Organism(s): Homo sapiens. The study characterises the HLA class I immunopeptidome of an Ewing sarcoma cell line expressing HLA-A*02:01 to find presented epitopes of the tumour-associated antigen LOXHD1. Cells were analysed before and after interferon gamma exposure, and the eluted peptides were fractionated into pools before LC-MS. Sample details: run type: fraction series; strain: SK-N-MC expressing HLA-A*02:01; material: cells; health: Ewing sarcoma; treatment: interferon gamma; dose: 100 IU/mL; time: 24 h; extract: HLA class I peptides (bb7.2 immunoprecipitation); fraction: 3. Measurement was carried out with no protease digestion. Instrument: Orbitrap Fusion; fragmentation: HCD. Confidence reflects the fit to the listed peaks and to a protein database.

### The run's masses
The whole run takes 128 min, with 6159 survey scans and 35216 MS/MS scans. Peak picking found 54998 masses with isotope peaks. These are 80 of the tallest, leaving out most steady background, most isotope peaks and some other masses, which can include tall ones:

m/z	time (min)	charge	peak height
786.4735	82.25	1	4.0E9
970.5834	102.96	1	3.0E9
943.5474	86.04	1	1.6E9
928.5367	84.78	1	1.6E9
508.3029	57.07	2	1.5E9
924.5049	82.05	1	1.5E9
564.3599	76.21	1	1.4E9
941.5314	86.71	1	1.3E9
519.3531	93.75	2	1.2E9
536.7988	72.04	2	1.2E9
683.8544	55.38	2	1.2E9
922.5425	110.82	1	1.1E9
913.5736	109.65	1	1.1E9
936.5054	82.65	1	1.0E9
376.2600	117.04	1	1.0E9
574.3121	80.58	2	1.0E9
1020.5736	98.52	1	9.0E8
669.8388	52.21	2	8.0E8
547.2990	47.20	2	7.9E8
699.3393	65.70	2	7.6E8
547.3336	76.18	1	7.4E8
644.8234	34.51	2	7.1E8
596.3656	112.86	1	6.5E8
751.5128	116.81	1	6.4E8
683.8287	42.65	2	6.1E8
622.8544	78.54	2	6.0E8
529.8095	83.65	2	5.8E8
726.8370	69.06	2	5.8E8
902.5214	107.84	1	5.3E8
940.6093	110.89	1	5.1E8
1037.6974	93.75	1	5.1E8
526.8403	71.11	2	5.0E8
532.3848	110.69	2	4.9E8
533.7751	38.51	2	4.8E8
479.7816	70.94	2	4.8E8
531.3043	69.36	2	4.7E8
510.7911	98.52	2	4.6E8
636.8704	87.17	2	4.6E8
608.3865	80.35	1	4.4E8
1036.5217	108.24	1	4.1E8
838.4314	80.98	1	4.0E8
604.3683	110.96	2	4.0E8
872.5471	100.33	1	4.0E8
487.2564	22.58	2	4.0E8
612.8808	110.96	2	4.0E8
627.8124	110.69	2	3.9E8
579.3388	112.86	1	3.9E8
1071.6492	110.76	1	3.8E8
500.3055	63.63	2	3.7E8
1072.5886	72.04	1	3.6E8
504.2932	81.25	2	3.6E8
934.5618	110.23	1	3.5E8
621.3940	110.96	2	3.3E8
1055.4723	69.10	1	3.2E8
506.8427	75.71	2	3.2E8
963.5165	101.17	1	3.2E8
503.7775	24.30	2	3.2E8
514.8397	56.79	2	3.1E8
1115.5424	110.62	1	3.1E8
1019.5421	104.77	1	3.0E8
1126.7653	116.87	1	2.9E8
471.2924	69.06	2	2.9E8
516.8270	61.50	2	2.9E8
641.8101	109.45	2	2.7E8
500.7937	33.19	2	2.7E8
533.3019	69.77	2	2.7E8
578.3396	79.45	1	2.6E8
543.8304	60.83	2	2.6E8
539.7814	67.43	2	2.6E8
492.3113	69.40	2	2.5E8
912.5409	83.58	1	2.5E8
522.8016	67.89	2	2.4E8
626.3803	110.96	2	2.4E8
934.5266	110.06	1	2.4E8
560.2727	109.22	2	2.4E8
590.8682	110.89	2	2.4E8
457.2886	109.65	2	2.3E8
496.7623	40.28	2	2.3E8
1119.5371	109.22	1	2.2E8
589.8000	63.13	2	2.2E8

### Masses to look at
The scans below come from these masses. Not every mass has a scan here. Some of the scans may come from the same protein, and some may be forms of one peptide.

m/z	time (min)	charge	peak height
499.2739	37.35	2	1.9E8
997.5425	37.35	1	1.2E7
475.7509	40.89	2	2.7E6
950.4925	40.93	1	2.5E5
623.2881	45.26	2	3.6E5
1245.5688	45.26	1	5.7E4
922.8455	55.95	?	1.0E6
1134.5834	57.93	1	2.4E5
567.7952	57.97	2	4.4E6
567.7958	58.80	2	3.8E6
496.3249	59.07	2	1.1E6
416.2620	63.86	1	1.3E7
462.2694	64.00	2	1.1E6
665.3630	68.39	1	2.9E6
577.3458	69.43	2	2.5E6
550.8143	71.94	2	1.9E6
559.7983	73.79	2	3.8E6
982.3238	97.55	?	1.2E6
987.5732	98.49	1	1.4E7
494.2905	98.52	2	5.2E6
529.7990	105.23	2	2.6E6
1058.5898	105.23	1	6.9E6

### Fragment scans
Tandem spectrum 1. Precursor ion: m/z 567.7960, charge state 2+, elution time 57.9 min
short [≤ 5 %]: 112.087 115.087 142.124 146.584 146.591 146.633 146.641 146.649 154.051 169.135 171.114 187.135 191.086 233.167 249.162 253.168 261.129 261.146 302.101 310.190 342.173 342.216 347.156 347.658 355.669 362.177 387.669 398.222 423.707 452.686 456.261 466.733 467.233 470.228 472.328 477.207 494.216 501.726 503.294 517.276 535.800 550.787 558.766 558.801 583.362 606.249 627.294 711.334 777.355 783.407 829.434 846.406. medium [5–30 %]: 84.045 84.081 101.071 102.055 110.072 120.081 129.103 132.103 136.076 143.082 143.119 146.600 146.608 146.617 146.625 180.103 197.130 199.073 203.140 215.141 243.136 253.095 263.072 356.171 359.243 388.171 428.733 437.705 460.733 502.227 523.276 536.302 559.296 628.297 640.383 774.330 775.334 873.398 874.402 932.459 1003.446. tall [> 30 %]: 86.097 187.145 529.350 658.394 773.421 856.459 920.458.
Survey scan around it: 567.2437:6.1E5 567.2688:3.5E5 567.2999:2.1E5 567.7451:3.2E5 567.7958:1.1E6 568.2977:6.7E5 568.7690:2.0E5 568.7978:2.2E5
Peak annotations: {"y2 +LA": 203.140, "y3 +R": 359.243, "y4 +L": 472.328, "y5 +G": 529.350, "y6 +E": 658.394, "y7 +D": 773.421, "y8 +M(ox)": 920.458, "y8++": 460.733, "y9++ +L": 517.276, "b2 +TL": 215.141, "b3 +M(ox)": 362.177, "b4 +D": 477.207, "b5 +E": 606.249, "b8 +GLR": 932.459, "b8++": 466.733, "b9++ +L": 523.276, "y3-NH3": 342.216, "y6-H2O": 640.383, "y8-CH4SO": 856.459, "y8-CH4SO++": 428.733, "b2-H2O": 197.130, "a2": 187.145, "precursor-CH4SO++": 535.800, "int(GL-CO)": 143.119, "int(GL)": 171.114, "int(LM(ox))": 261.129, "int(M(ox)D)": 263.072, "int(DEG)": 302.101, "int(EGLR)": 456.261, "imm(E-H2O)": 84.045, "imm(L/I)": 86.097, "imm(E)": 102.055, "imm(R-NH3)": 112.087, "b8++ iso1": 467.233, "precursor-CH4SO++ iso1": 536.302}
Putative IDs:
1. TLM(ox)DEGLRLA: almost certain
Protein: NGFI-A-binding protein 2 (NAB2, Q15742)
Likely co-fragmented peptide: FLHDNM(ox)VEI/2 at m/z 567.27, with y1 132.103, y2 261.146, b3 398.222, b5 627.294, b6 774.330, b7 873.398

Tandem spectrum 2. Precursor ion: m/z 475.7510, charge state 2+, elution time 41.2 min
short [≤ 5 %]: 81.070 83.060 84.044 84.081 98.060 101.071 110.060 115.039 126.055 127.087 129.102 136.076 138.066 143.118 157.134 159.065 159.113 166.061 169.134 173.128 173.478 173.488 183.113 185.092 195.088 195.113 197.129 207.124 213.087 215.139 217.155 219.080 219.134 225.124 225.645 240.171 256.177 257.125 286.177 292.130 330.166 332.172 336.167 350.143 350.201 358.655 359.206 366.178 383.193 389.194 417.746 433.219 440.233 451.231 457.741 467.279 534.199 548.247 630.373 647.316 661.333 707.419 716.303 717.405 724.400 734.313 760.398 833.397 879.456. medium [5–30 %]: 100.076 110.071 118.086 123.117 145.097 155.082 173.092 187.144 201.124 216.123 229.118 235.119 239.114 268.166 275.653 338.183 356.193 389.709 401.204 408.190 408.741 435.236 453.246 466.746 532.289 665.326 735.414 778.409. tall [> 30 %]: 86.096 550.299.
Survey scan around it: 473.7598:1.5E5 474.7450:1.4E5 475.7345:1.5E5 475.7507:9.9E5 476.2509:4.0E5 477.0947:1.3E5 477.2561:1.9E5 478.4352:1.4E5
Peak annotations: {"y1 +V": 118.086, "y2 +T": 219.134, "y3 +H": 356.193, "y4 +P": 453.246, "y5 +P": 550.299, "y5++": 275.653, "y6 +D": 665.326, "y7 +L": 778.409, "y7++": 389.709, "y8 +T": 879.456, "y8++": 440.233, "b2 +AT": 173.092, "b3 +L": 286.177, "b4 +D": 401.204, "y1-H2O": 100.076, "y2-H2O": 201.124, "y3-H2O": 338.183, "y4-H2O": 435.236, "y5-H2O": 532.289, "y6-H2O": 647.316, "y7-H2O": 760.398, "b2-H2O": 155.082, "b3-H2O": 268.166, "b4-H2O": 383.193, "a2": 145.097, "precursor-H2O++": 466.746, "int(DP-CO)": 185.092, "int(TL-CO)": 187.144, "int(PP)": 195.113, "int(TL-H2O)": 197.129, "int(PH-CO)": 207.124, "int(DP)": 213.087, "int(TL)": 215.139, "int(LD)": 229.118, "int(PH)": 235.119, "int(HT)": 239.114, "int(TLD)": 330.166, "int(PPH)": 332.172, "int(PHT)": 336.167, "int(PPHT)": 433.219, "imm(L/I)": 86.096, "imm(H)": 110.071}
Putative IDs:
1. ATLDPPHTV: almost certain
Protein: DNA repair and recombination protein RAD54B (RAD54B, Q9Y620)

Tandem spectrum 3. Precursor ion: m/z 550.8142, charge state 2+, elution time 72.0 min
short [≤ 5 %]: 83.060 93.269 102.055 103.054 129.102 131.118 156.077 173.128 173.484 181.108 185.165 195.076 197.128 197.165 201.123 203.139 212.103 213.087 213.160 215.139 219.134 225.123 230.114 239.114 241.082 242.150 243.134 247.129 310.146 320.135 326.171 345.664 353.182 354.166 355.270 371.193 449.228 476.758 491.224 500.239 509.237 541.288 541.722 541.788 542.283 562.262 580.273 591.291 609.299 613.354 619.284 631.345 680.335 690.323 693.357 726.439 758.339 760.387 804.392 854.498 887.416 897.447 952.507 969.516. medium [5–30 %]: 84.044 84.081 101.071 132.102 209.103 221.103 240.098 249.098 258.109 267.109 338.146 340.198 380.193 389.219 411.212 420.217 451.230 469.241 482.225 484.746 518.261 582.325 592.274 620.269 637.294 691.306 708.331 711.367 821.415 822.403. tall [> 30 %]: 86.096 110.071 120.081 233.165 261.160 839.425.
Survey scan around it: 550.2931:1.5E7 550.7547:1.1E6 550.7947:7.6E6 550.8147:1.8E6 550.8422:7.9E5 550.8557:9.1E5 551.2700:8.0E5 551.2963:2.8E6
Peak annotations: {"y1 +L": 132.102, "y2 +D": 247.129, "b3 +KII": 355.270, "b5 +EE": 613.354, "b6 +L": 726.439, "b7 +Q": 854.498, "b8 +D": 969.516, "imm(E-H2O)": 84.044, "imm(K-NH3)": 84.081, "imm(L/I)": 86.096, "imm(Q)": 101.071, "imm(E)": 102.055}
Putative IDs:
1. KIIEELQDL: highly likely
Protein: Protein OS-9 (OS9, Q13438)
Likely co-fragmented peptide: FIQEIEHAL/2 at m/z 550.29, with y2 203.139, b2 261.160, y3 340.198, b3 389.219, y4 469.241, b4 518.261, y5 582.325, b5 631.345, y6 711.367, b6 760.387, y7 839.425, b7 897.447, y8 952.507

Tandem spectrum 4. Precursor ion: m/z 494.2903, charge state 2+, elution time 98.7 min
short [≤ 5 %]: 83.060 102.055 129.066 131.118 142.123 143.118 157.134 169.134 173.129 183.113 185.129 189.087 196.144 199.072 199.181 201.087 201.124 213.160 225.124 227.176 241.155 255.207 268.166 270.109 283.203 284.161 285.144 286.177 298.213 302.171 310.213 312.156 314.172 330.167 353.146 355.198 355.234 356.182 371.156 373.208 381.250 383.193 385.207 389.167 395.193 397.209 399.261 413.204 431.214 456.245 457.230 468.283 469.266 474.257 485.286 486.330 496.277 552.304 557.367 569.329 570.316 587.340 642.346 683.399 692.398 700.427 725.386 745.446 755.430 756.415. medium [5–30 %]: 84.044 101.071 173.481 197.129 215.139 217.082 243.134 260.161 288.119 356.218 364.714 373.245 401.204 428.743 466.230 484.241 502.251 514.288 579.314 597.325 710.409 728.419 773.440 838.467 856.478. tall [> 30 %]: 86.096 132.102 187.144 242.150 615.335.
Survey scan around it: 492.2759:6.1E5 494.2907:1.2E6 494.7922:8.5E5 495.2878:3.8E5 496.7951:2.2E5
Peak annotations: {"y1 +L": 132.102, "y2 +Q": 260.161, "y3 +L": 373.245, "y4 +L": 486.330, "y5 +A": 557.367, "y7 +SE": 773.440, "b2 +TL": 215.139, "b3 +S": 302.171, "b4 +E": 431.214, "b5 +A": 502.251, "b6 +L": 615.335, "b7 +L": 728.419, "b8 +Q": 856.478, "y2-H2O": 242.150, "y2-NH3": 243.134, "y3-H2O": 355.234, "y3-NH3": 356.218, "y7-H2O": 755.430, "y7-NH3": 756.415, "b2-H2O": 197.129, "b3-H2O": 284.161, "b4-H2O": 413.204, "b5-H2O": 484.241, "b6-H2O": 597.325, "b7-H2O": 710.409, "b8-H2O": 838.467, "a2": 187.144, "a5": 474.257, "a6": 587.340, "a7": 700.427, "precursor-H2O++": 485.286, "int(AL-CO)": 157.134, "int(LS-CO)": 173.129, "int(LS-H2O)": 183.113, "int(AL)": 185.129, "int(SE-CO)": 189.087, "int(SE-H2O)": 199.072, "int(LL-CO)": 199.181, "int(EA)": 201.087, "int(LS)": 201.124, "int(SE)": 217.082, "int(LL)": 227.176, "int(SEA-H2O)": 270.109, "int(SEA)": 288.119, "int(ALL)": 298.213, "int(LSE-H2O)": 312.156, "int(EAL)": 314.172, "int(LSE)": 330.167, "int(LSEA)": 401.204, "imm(E-H2O)": 84.044, "imm(L/I)": 86.096, "imm(Q)": 101.071, "imm(E)": 102.055}
Putative IDs:
1. TLSEALLQL: almost certain
Protein: Transcription factor p65 (RELA, Q04206)

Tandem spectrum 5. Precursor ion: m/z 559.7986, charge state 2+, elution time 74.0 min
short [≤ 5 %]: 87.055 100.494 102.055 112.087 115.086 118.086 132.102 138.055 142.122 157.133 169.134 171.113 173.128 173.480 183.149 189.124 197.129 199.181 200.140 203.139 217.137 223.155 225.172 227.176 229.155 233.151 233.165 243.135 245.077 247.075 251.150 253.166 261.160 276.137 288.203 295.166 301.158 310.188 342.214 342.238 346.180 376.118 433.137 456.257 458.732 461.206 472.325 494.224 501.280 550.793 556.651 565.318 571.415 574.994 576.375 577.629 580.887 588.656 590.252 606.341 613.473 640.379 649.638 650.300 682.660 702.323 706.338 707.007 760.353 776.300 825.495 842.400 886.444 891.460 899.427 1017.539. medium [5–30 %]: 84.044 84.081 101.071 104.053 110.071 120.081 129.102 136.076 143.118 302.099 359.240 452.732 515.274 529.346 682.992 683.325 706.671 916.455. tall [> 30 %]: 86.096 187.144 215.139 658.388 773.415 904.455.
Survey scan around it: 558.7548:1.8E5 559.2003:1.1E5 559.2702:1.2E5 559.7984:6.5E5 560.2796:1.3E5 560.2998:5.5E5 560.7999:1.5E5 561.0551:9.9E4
Compared with scan 1, the neutral mass is about 15.99 Da lighter. The peaks in common include scan 1's b2, y2, y3, y4, y5, y6 and y7. Moved by the same mass, divided by the ion's charge: that scan's b3 to 346.180, b4 to 461.206, b5 to 590.252, b8 to 916.455, b8++ to 458.732.
Peak annotations: {"y2 +LA": 203.139, "y3 +R": 359.240, "y4 +L": 472.325, "y5 +G": 529.346, "y6 +E": 658.388, "y7 +D": 773.415, "y8 +M": 904.455, "y8++": 452.732, "y9 +L": 1017.539, "b2 +TL": 215.139, "b3 +M": 346.180, "b4 +D": 461.206, "b5 +E": 590.252, "b7 +GL": 760.353, "b8 +R": 916.455, "b8++": 458.732, "b9++ +L": 515.274, "y3-NH3": 342.214, "y6-H2O": 640.379, "y8-H2O": 886.444, "b2-H2O": 197.129, "b8-NH3": 899.427, "a2": 187.144, "precursor-H2O++": 550.793, "int(GL-CO)": 143.118, "int(GL)": 171.113, "int(DE)": 245.077, "int(MD)": 247.075, "int(DEG)": 302.099, "int(MDE)": 376.118, "int(MDEG)": 433.137, "int(EGLR)": 456.257, "imm(E-H2O)": 84.044, "imm(L/I)": 86.096, "imm(E)": 102.055, "imm(M)": 104.053, "imm(R-NH3)": 112.087}
Putative IDs:
1. TLMDEGLRLA: almost certain
Protein: NGFI-A-binding protein 2 (NAB2, Q15742)

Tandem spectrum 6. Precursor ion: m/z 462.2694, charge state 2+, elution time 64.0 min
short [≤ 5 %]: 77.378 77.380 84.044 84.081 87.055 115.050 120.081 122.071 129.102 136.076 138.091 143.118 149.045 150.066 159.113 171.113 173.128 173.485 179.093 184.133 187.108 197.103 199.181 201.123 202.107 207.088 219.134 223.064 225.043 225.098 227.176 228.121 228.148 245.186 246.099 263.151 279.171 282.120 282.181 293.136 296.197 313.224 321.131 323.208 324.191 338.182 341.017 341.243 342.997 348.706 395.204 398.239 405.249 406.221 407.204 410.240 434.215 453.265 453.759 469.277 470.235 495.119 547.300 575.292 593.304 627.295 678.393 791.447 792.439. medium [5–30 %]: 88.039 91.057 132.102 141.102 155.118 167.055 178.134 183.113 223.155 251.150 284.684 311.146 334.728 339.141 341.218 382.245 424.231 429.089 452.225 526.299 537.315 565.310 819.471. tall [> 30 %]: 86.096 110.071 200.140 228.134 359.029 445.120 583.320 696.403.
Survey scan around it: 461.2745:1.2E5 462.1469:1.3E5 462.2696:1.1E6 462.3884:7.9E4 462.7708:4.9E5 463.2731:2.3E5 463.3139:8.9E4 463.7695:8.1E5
Peak annotations: {"y1 +I": 132.102, "y2 +L": 245.186, "y3 +H": 382.245, "y4 +S": 469.277, "y5 +G": 526.299, "y6 +G": 583.320, "y7 +I": 696.403, "y7++": 348.706, "y8++ +L": 405.249, "b2 +NL": 228.134, "b3 +I": 341.218, "b4 +G": 398.239, "b8": 792.439, "y2-H2O": 227.176, "y6-H2O": 565.310, "y7-H2O": 678.393, "b3-H2O": 323.208, "b3-NH3": 324.191, "a1": 87.055, "a2": 200.140, "a3": 313.224, "precursor-H2O++": 453.265, "precursor-NH3++": 453.759, "int(GG)": 115.050, "int(IG-CO)": 143.118, "int(IG)": 171.113, "int(SH-CO)": 197.103, "int(SH-H2O)": 207.088, "int(HL-CO)": 223.155, "int(SH)": 225.098, "int(HL)": 251.150, "int(GSH)": 282.120, "int(SHL)": 338.182, "int(GGSH)": 339.141, "int(GSHL)": 395.204, "imm(L/I)": 86.096, "imm(H)": 110.071}
Putative IDs:
1. NLIGGSHLI: almost certain
Protein: DNA repair and recombination protein RAD54B (RAD54B, Q9Y620)

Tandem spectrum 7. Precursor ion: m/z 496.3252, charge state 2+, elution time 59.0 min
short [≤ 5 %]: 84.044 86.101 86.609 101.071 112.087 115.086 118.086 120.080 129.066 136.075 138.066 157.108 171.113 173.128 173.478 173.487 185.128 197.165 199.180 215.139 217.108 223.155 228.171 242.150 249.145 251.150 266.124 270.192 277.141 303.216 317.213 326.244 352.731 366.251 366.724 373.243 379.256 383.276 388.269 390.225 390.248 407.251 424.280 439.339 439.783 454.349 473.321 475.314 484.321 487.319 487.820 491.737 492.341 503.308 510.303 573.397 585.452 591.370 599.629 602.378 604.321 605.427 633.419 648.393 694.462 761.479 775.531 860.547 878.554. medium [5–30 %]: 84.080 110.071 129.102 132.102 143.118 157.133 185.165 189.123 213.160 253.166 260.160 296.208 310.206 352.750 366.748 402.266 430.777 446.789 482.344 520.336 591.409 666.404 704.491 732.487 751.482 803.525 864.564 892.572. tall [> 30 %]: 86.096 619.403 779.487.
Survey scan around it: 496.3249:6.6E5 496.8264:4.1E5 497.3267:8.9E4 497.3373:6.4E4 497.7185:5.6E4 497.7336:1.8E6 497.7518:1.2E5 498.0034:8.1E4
Peak annotations: {"y1 +L": 132.102, "y2 +G": 189.123, "y3 +A": 260.160, "y4 +I": 373.243, "y5 +H": 510.303, "y6 +R": 666.404, "y7 +L": 779.487, "y7++": 390.248, "y8 +L": 892.572, "y8++": 446.789, "b2 +VL": 213.160, "b3 +L": 326.244, "b4 +R": 482.344, "b5 +H": 619.403, "b5++": 310.206, "b6 +I": 732.487, "b6++": 366.748, "b7 +A": 803.525, "b7++": 402.266, "b8 +G": 860.547, "b8++": 430.777, "y2-H2O": 171.113, "y3-H2O": 242.150, "b5-NH3": 602.378, "a2": 185.165, "a4": 454.349, "a5": 591.409, "a6": 704.491, "a7": 775.531, "precursor-H2O++": 487.319, "int(AG-CO)": 101.071, "int(AG)": 129.066, "int(IA-CO)": 157.133, "int(IA)": 185.128, "int(HI-CO)": 223.155, "int(HI)": 251.150, "int(LR)": 270.192, "int(LLR)": 383.276, "int(LRH)": 407.251, "int(LLRH)": 520.336, "imm(L/I)": 86.096, "imm(H)": 110.071, "imm(R-NH3)": 112.087}
Putative IDs:
1. VLLRHIAGL: almost certain
Protein: S1 RNA-binding domain-containing protein 1 (SRBD1, Q8N5C6)
Likely co-fragmented peptide: KLGPLPRVL/2 at m/z 496.84, with y4 484.321, y6 694.462, y7 751.482, y8 864.564

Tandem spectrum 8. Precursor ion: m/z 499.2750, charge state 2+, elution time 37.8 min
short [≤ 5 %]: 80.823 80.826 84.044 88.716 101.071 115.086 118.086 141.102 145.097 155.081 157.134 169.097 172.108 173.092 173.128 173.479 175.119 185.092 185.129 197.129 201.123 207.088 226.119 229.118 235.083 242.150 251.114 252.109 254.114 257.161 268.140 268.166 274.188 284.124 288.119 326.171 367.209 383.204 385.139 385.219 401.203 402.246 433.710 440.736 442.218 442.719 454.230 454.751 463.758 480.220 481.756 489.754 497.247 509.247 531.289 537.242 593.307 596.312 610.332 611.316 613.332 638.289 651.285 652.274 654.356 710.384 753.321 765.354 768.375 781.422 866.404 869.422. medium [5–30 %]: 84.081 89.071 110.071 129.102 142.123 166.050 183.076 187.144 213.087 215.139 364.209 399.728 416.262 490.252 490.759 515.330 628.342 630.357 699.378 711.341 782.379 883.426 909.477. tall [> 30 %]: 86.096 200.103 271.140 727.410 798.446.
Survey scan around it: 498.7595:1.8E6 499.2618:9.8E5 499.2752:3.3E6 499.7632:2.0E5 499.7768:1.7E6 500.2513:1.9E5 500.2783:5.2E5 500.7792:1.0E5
Peak annotations: {"y1 +V": 118.086, "y2 +R": 274.188, "y3 +Q": 402.246, "y4 +L": 515.330, "y5 +D": 630.357, "y6 +P": 727.410, "y6++": 364.209, "y7 +A": 798.446, "y7++": 399.728, "y8++ +Q": 463.758, "b2 +AQ": 200.103, "b3 +A": 271.140, "b8++": 440.736, "y2-NH3": 257.161, "y3-NH3": 385.219, "y5-NH3": 613.332, "y6-NH3": 710.384, "y7-NH3": 781.422, "y8-NH3": 909.477, "y8-H2O++": 454.751, "b2-NH3": 183.076, "b3-NH3": 254.114, "a2": 172.108, "precursor-NH3++": 490.759, "int(AP-CO)": 141.102, "int(AP)": 169.097, "int(PD-CO)": 185.092, "int(DL-CO)": 201.123, "int(PD)": 213.087, "int(DL)": 229.118, "int(LQ)": 242.150, "int(APD)": 284.124, "int(PDL)": 326.171, "int(PDLQ)": 454.230, "int(PDLQR)": 610.332, "imm(Q-NH3)": 84.044, "imm(L/I)": 86.096, "imm(Q)": 101.071}
Putative IDs:
1. AQAPDLQRV: almost certain
Protein: 28S rRNA (cytosine(4447)-C(5))-methyltransferase (NOP2, P46087)

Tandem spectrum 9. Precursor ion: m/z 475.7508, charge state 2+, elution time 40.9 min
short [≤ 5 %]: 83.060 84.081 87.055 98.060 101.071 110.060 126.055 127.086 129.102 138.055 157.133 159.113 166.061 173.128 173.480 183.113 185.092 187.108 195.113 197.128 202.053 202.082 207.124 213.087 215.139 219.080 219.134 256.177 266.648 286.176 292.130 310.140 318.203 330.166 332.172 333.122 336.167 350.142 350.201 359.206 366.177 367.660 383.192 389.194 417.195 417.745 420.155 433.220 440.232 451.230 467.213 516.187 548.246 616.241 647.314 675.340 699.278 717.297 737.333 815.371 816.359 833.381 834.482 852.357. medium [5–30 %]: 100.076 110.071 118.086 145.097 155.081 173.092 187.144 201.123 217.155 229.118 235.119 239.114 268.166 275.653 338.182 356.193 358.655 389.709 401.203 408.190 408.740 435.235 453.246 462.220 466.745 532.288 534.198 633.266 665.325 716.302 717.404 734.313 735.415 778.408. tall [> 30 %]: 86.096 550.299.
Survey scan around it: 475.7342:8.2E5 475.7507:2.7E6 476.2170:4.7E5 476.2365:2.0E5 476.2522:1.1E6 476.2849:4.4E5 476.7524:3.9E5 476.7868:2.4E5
Same precursor as scan 2 and at about the same time. The peaks in common include scan 2's y3, y4, y5, y5++, y6, y7, y7++ and y8++.
Peak annotations: {"y1 +V": 118.086, "y2 +T": 219.134, "y3 +H": 356.193, "y4 +P": 453.246, "y5 +P": 550.299, "y5++": 275.653, "y6 +D": 665.325, "y7 +L": 778.408, "y7++": 389.709, "y8++ +T": 440.232, "b2 +AT": 173.092, "b3 +L": 286.176, "b4 +D": 401.203, "y1-H2O": 100.076, "y2-H2O": 201.123, "y3-H2O": 338.182, "y4-H2O": 435.235, "y5-H2O": 532.288, "y5-H2O++": 266.648, "y6-H2O": 647.314, "b2-H2O": 155.081, "b3-H2O": 268.166, "b4-H2O": 383.192, "a2": 145.097, "precursor-H2O++": 466.745, "int(DP-CO)": 185.092, "int(TL-CO)": 187.144, "int(PP)": 195.113, "int(TL-H2O)": 197.128, "int(PH-CO)": 207.124, "int(DP)": 213.087, "int(TL)": 215.139, "int(LD)": 229.118, "int(PH)": 235.119, "int(HT)": 239.114, "int(DPP)": 310.140, "int(TLD)": 330.166, "int(PPH)": 332.172, "int(PHT)": 336.167, "int(PPHT)": 433.220, "imm(L/I)": 86.096, "imm(H)": 110.071}
Putative IDs:
1. ATLDPPHTV: almost certain
Protein: DNA repair and recombination protein RAD54B (RAD54B, Q9Y620)
Likely co-fragmented peptide: AM(ox)NSNVTVV/2 at m/z 475.73, with y2 217.155, b2 219.080, y3 318.203, b3 333.122, b4 420.155, b5 534.198, b6 633.266, b7 734.313, b8 833.381

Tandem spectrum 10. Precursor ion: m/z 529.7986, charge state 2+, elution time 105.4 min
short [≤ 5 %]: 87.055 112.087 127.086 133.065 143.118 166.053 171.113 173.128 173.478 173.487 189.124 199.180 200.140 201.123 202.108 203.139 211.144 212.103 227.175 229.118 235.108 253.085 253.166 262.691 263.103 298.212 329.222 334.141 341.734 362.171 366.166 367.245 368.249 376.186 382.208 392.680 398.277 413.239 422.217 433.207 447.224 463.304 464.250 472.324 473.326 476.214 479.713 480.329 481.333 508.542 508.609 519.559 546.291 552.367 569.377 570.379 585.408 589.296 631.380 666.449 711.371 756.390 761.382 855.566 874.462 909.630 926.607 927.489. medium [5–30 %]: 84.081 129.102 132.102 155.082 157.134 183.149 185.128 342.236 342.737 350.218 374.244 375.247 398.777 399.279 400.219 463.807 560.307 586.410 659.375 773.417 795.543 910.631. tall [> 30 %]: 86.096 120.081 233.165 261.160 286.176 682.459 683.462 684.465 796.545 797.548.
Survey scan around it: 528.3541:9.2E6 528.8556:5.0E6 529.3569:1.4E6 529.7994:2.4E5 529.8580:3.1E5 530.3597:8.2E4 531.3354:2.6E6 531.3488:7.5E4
Peak annotations: {"y1 +I": 132.102, "y2 +G": 189.124, "y3 +P": 286.176, "y4 +N": 400.219, "y7 +DFV": 761.382, "y8 +I": 874.462, "b2 +AL": 185.128, "b3 +I": 298.212, "b4 +D": 413.239, "b5 +F": 560.307, "b6 +V": 659.375, "b7 +N": 773.417, "b9 +PG": 927.489, "y2-H2O": 171.113, "y4-H2O": 382.208, "b7-NH3": 756.390, "a2": 157.134, "a6": 631.380, "int(DFV)": 362.171, "int(IDF)": 376.186, "int(DFVN)": 476.214, "imm(L/I)": 86.096, "imm(N)": 87.055, "imm(F)": 120.081}
Putative IDs:
1. ALIDFVNPGI: almost certain
Protein: DNA repair and recombination protein RAD54B (RAD54B, Q9Y620)
Likely co-fragmented peptide: FLLPLRIAL/2 at m/z 528.35, with y2 203.139, b2 261.160, b3 374.244, y4 472.324, y5 585.408, y6 682.459, y7 795.543

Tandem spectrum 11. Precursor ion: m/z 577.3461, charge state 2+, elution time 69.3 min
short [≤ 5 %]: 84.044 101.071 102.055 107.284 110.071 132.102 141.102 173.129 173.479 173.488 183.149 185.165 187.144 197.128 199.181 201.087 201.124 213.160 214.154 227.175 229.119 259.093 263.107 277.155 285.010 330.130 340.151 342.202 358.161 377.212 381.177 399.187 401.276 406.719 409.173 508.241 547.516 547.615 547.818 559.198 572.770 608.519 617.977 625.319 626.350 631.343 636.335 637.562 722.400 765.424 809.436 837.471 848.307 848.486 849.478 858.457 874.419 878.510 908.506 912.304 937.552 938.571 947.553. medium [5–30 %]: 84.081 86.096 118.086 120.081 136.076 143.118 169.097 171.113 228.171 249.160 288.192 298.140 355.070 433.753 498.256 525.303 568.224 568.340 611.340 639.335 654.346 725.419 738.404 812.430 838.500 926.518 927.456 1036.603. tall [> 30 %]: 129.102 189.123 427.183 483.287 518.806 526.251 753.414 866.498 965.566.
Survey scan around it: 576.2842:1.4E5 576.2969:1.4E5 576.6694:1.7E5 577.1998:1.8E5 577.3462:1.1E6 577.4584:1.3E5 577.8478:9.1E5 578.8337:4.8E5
Peak annotations: {"y1 +V": 118.086, "y2 +A": 189.123, "y3 +V": 288.192, "y4 +L": 401.276, "y9": 926.518, "b2 +KV": 228.171, "b5 +PAE": 525.303, "b6 +E": 654.346, "b7 +V": 753.414, "b7++": 377.212, "b8 +L": 866.498, "b8++": 433.753, "b9 +V": 965.566, "b9++": 483.287, "b10 +A": 1036.603, "b10++": 518.806, "y2-H2O": 171.113, "y9-H2O": 908.506, "b6-H2O": 636.335, "b8-H2O": 848.486, "b8-NH3": 849.478, "b9-H2O": 947.553, "a6": 626.350, "a7": 725.419, "a8": 838.500, "precursor-H2O++": 568.340, "int(PA-CO)": 141.102, "int(PA)": 169.097, "int(VL-CO)": 185.165, "int(VP)": 197.128, "int(AE)": 201.087, "int(EV-CO)": 201.124, "int(VL)": 213.160, "int(EV)": 229.119, "int(EE)": 259.093, "int(PAE)": 298.140, "int(AEE)": 330.130, "int(EEV-H2O)": 340.151, "int(EVL)": 342.202, "int(EEV)": 358.161, "int(PAEE)": 427.183, "int(PAEEV)": 526.251, "int(PAEEVL)": 639.335, "imm(E-H2O)": 84.044, "imm(K-NH3)": 84.081, "imm(L/I)": 86.096, "imm(E)": 102.055}
Putative IDs:
1. KVPAEEVLVAV: almost certain
Protein: Charged multivesicular body protein 7 (CHMP7, Q8WUX9)

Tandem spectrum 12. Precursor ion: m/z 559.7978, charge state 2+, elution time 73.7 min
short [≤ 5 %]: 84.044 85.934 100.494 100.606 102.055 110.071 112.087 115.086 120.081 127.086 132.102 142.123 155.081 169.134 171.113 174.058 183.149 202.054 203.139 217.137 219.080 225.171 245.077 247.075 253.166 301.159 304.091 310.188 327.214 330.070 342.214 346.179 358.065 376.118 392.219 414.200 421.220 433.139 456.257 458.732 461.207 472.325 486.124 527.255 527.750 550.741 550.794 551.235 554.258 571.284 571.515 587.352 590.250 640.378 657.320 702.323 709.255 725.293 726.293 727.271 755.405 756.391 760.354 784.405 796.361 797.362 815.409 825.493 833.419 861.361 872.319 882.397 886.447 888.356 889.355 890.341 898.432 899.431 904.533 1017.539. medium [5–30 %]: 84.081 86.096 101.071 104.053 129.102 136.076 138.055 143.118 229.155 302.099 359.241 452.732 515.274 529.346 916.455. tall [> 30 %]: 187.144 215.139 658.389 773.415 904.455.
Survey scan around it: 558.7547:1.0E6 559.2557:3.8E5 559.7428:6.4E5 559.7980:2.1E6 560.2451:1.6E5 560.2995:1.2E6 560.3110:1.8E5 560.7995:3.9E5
The same precursor as scan 5 and at about the same time. Recurring here: that scan's y3, y4, y5, y6, y7, y8, y8++ and y9.
Peak annotations: {"y2 +LA": 203.139, "y3 +R": 359.241, "y4 +L": 472.325, "y5 +G": 529.346, "y6 +E": 658.389, "y7 +D": 773.415, "y8 +M": 904.455, "y8++": 452.732, "y9 +L": 1017.539, "b2 +TL": 215.139, "b3 +M": 346.179, "b4 +D": 461.207, "b5 +E": 590.250, "b7 +GL": 760.354, "b8 +R": 916.455, "b8++": 458.732, "b9++ +L": 515.274, "y3-NH3": 342.214, "y6-H2O": 640.378, "y7-H2O": 755.405, "y7-NH3": 756.391, "y8-H2O": 886.447, "b8-NH3": 899.431, "a2": 187.144, "precursor-H2O++": 550.794, "int(GL-CO)": 143.118, "int(GL)": 171.113, "int(MD-CO)": 219.080, "int(DE)": 245.077, "int(MD)": 247.075, "int(DEG)": 302.099, "int(GLR)": 327.214, "int(MDE)": 376.118, "int(MDEG)": 433.139, "int(EGLR)": 456.257, "imm(E-H2O)": 84.044, "imm(L/I)": 86.096, "imm(E)": 102.055, "imm(M)": 104.053, "imm(R-NH3)": 112.087}
Putative IDs:
1. TLMDEGLRLA: almost certain
Protein: NGFI-A-binding protein 2 (NAB2, Q15742)

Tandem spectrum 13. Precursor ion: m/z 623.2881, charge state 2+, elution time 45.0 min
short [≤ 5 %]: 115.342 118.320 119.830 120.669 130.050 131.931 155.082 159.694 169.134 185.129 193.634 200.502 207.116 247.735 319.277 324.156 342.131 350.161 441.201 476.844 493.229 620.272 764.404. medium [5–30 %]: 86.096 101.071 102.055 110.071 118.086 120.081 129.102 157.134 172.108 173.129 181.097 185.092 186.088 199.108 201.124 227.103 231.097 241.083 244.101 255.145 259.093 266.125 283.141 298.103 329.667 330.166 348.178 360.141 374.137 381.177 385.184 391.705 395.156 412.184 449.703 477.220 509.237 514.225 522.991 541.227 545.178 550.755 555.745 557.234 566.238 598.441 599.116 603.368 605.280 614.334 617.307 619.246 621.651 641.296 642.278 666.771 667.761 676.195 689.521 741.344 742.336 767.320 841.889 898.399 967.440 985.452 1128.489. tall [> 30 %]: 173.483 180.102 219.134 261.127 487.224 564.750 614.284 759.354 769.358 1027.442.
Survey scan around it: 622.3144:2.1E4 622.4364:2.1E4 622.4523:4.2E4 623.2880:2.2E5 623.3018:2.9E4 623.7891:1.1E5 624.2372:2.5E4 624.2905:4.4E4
Peak annotations: {"y1 +V": 118.086, "y2 +T": 219.134, "y3 +E": 348.178, "y4 +E": 477.220, "y5 +Q": 605.280, "y7 +PG": 759.354, "y9 +PE": 985.452, "b2 +IM(ox)": 261.127, "b4 +PE": 487.224, "b6 +PG": 641.296, "b7 +Q": 769.358, "b8 +E": 898.399, "b9 +E": 1027.442, "b10 +T": 1128.489, "y2-H2O": 201.124, "y3-H2O": 330.166, "y7-H2O": 741.344, "y9-H2O": 967.440, "precursor-H2O++": 614.284, "int(PG)": 155.082, "int(GQ)": 186.088, "int(PE-CO)": 199.108, "int(PE)": 227.103, "int(ET)": 231.097, "int(EE-H2O)": 241.083, "int(EE)": 259.093, "int(PGQ)": 283.141, "int(PEP)": 324.156, "int(EET-H2O)": 342.131, "int(EET)": 360.141, "int(M(ox)PE)": 374.137, "int(PEPG)": 381.177, "int(EPGQ)": 412.184, "int(PEPGQ)": 509.237, "int(PGQEE)": 541.227, "int(PGQEET)": 642.278, "imm(L/I)": 86.096, "imm(Q)": 101.071, "imm(E)": 102.055}
Putative IDs:
1. IM(ox)PEPGQEETV: almost certain
Protein: Thyroid receptor-interacting protein 6 (TRIP6, Q15654)

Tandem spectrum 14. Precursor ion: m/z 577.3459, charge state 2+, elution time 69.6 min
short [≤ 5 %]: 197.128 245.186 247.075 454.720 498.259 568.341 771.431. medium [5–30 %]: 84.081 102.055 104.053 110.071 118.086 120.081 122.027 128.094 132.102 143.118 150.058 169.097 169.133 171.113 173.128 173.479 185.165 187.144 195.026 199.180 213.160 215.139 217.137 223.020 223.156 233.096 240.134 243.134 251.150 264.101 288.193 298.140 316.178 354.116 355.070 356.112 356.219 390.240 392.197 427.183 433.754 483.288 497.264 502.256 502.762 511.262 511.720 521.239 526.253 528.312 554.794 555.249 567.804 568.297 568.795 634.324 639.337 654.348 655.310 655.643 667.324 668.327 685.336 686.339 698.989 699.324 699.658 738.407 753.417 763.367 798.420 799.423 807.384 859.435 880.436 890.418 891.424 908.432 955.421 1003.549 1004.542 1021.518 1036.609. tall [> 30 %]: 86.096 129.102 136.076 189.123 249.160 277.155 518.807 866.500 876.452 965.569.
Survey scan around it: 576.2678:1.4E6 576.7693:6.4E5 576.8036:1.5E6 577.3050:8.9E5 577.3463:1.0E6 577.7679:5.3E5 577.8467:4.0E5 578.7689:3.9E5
Same precursor as scan 11 and at about the same time. Recurring here: that scan's b8++, b9, b9++, b10, b10++, y1, y2 and y3.
Peak annotations: {"y1 +V": 118.086, "y2 +A": 189.123, "y3 +V": 288.193, "b6": 654.348, "b7 +V": 753.417, "b8 +L": 866.500, "b8++": 433.754, "b9 +V": 965.569, "b9++": 483.288, "b10 +A": 1036.609, "b10++": 518.807, "y2-H2O": 171.113, "precursor-H2O++": 568.341, "int(PAE)": 298.140, "int(PAEE)": 427.183, "int(PAEEV)": 526.253, "int(PAEEVL)": 639.337, "imm(K-NH3)": 84.081, "imm(L/I)": 86.096, "imm(E)": 102.055}
Putative IDs:
1. KVPAEEVLVAV: almost certain
Protein: Charged multivesicular body protein 7 (CHMP7, Q8WUX9)
Likely co-fragmented peptide: YLIELEKNM/2 at m/z 576.80, with y1 150.058, y2 264.101, b2 277.155, b3 390.240, y3 392.197, y4 521.239, y5 634.324, y6 763.367, y7 876.452, b8 1003.549

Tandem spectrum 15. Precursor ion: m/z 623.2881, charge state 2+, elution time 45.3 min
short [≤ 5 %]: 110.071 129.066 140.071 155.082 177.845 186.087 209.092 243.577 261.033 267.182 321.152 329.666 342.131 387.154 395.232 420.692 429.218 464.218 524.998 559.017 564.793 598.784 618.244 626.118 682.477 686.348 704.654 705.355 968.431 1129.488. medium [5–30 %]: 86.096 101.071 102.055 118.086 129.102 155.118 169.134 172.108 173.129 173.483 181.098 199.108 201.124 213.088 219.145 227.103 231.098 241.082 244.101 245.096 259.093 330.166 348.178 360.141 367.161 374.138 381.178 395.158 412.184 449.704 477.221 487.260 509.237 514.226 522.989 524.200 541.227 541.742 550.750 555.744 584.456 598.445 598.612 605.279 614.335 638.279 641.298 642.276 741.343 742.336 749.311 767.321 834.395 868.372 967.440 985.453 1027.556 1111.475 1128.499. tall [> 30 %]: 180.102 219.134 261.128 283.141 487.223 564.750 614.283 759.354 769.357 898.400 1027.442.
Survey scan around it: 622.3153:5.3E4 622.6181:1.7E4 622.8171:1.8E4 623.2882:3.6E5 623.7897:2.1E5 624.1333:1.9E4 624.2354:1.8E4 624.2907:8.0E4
The same precursor as scan 13 and at about the same time. Shared peaks include scan 13's b10, y1, y2, y3, y4, y5, y7 and y9.
Peak annotations: {"y1 +V": 118.086, "y2 +T": 219.134, "y3 +E": 348.178, "y4 +E": 477.221, "y5 +Q": 605.279, "y7 +PG": 759.354, "y9 +PE": 985.453, "b2 +IM(ox)": 261.128, "b4 +PE": 487.223, "b6 +PG": 641.298, "b7 +Q": 769.357, "b8 +E": 898.400, "b9 +E": 1027.442, "b10 +T": 1128.499, "y2-H2O": 201.124, "y3-H2O": 330.166, "y7-H2O": 741.343, "y9-H2O": 967.440, "y9-NH3": 968.431, "b7-CH4SO": 705.355, "b10-NH3": 1111.475, "precursor-H2O++": 614.283, "int(PG)": 155.082, "int(GQ)": 186.087, "int(PE-CO)": 199.108, "int(PE-H2O)": 209.092, "int(ET-H2O)": 213.088, "int(PE)": 227.103, "int(ET)": 231.098, "int(EE-H2O)": 241.082, "int(M(ox)P)": 245.096, "int(EE)": 259.093, "int(PGQ)": 283.141, "int(EET-H2O)": 342.131, "int(EET)": 360.141, "int(M(ox)PE)": 374.138, "int(PEPG)": 381.178, "int(QEE)": 387.154, "int(EPGQ)": 412.184, "int(PEPGQ)": 509.237, "int(PGQEE)": 541.227, "int(PEPGQE)": 638.279, "int(PGQEET)": 642.276, "imm(L/I)": 86.096, "imm(Q)": 101.071, "imm(E)": 102.055}
Putative IDs:
1. IM(ox)PEPGQEETV: almost certain
Protein: Thyroid receptor-interacting protein 6 (TRIP6, Q15654)

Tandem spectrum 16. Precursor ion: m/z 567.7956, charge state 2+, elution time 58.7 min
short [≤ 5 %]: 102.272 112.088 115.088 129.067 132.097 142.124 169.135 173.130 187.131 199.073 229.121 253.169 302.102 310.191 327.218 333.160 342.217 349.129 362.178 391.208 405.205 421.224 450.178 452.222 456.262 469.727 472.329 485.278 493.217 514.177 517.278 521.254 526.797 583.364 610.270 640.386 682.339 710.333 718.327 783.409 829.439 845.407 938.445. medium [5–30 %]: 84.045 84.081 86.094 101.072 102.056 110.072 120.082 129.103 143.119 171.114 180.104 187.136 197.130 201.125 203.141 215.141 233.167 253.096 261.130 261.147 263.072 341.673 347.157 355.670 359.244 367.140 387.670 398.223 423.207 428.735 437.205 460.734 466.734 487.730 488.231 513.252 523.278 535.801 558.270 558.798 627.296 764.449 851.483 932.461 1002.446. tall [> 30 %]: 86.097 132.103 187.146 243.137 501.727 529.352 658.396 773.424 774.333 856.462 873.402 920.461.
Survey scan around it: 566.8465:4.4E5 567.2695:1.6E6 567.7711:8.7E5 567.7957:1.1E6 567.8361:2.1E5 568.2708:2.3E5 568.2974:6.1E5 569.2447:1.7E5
Same precursor as scan 1. The peaks in common include that scan's y3, y4, y5, y6, y7, y8, y8++ and y9++.
Peak annotations: {"y2 +LA": 203.141, "y3 +R": 359.244, "y4 +L": 472.329, "y5 +G": 529.352, "y6 +E": 658.396, "y7 +D": 773.424, "y8 +M(ox)": 920.461, "y8++": 460.734, "y9++ +L": 517.278, "b2 +TL": 215.141, "b3 +M(ox)": 362.178, "b8": 932.461, "b8++": 466.734, "b9++ +L": 523.278, "y3-NH3": 342.217, "y6-H2O": 640.386, "y8-CH4SO": 856.462, "y8-CH4SO++": 428.735, "y8-NH3++": 452.222, "y9-CH4SO++": 485.278, "b2-H2O": 197.130, "a2": 187.146, "precursor-CH4SO++": 535.801, "precursor-H2O++": 558.798, "int(GL-CO)": 143.119, "int(GL)": 171.114, "int(LM(ox))": 261.130, "int(M(ox)D)": 263.072, "int(DEG)": 302.102, "int(GLR)": 327.218, "int(EGLR)": 456.262, "imm(E-H2O)": 84.045, "imm(L/I)": 86.097, "imm(E)": 102.056, "imm(R-NH3)": 112.088}
Putative IDs:
1. TLM(ox)DEGLRLA: almost certain
Protein: NGFI-A-binding protein 2 (NAB2, Q15742)
Likely co-fragmented peptide: FLHDNM(ox)VEI/2 at m/z 567.27, with y1 132.103, y2 261.147, b3 398.223, b4 513.252, b5 627.296, b6 774.333, b7 873.402, b8 1002.446

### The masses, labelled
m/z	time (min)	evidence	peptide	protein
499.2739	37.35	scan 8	AQAPDLQRV	NOP2
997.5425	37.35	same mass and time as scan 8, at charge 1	AQAPDLQRV	NOP2
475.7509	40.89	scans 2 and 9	ATLDPPHTV	RAD54B
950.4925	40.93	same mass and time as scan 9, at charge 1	ATLDPPHTV	RAD54B
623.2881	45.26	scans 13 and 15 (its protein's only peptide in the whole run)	IM(ox)PEPGQEETV	TRIP6 (rests on one peptide)
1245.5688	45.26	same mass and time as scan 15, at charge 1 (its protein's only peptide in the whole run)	IM(ox)PEPGQEETV	TRIP6 (rests on one peptide)
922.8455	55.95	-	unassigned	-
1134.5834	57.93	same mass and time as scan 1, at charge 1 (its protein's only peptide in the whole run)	TLM(ox)DEGLRLA	NAB2 (rests on one peptide)
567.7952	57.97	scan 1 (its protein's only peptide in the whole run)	TLM(ox)DEGLRLA	NAB2 (rests on one peptide)
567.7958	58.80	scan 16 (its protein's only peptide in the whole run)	TLM(ox)DEGLRLA	NAB2 (rests on one peptide)
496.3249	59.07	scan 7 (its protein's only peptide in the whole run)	VLLRHIAGL	SRBD1 (rests on one peptide)
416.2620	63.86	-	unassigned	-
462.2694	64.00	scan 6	NLIGGSHLI	RAD54B
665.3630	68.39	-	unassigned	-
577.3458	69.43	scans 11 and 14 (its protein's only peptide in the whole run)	KVPAEEVLVAV	CHMP7 (rests on one peptide)
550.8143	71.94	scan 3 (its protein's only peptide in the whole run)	KIIEELQDL	OS9 (rests on one peptide)
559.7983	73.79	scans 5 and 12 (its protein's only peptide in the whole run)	TLMDEGLRLA	NAB2 (rests on one peptide)
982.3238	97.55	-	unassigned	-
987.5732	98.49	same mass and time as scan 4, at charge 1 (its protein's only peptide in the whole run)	TLSEALLQL	RELA (rests on one peptide)
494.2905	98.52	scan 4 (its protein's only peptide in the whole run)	TLSEALLQL	RELA (rests on one peptide)
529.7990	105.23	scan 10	ALIDFVNPGI	RAD54B
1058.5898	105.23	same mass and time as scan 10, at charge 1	ALIDFVNPGI	RAD54B

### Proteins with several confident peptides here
- Scans 2, 6, 9 and 10: 3 peptides of DNA repair and recombination protein RAD54B (RAD54B, Q9Y620). These scans cover residues 94-102, 472-481 and 728-736 of its 910 residues.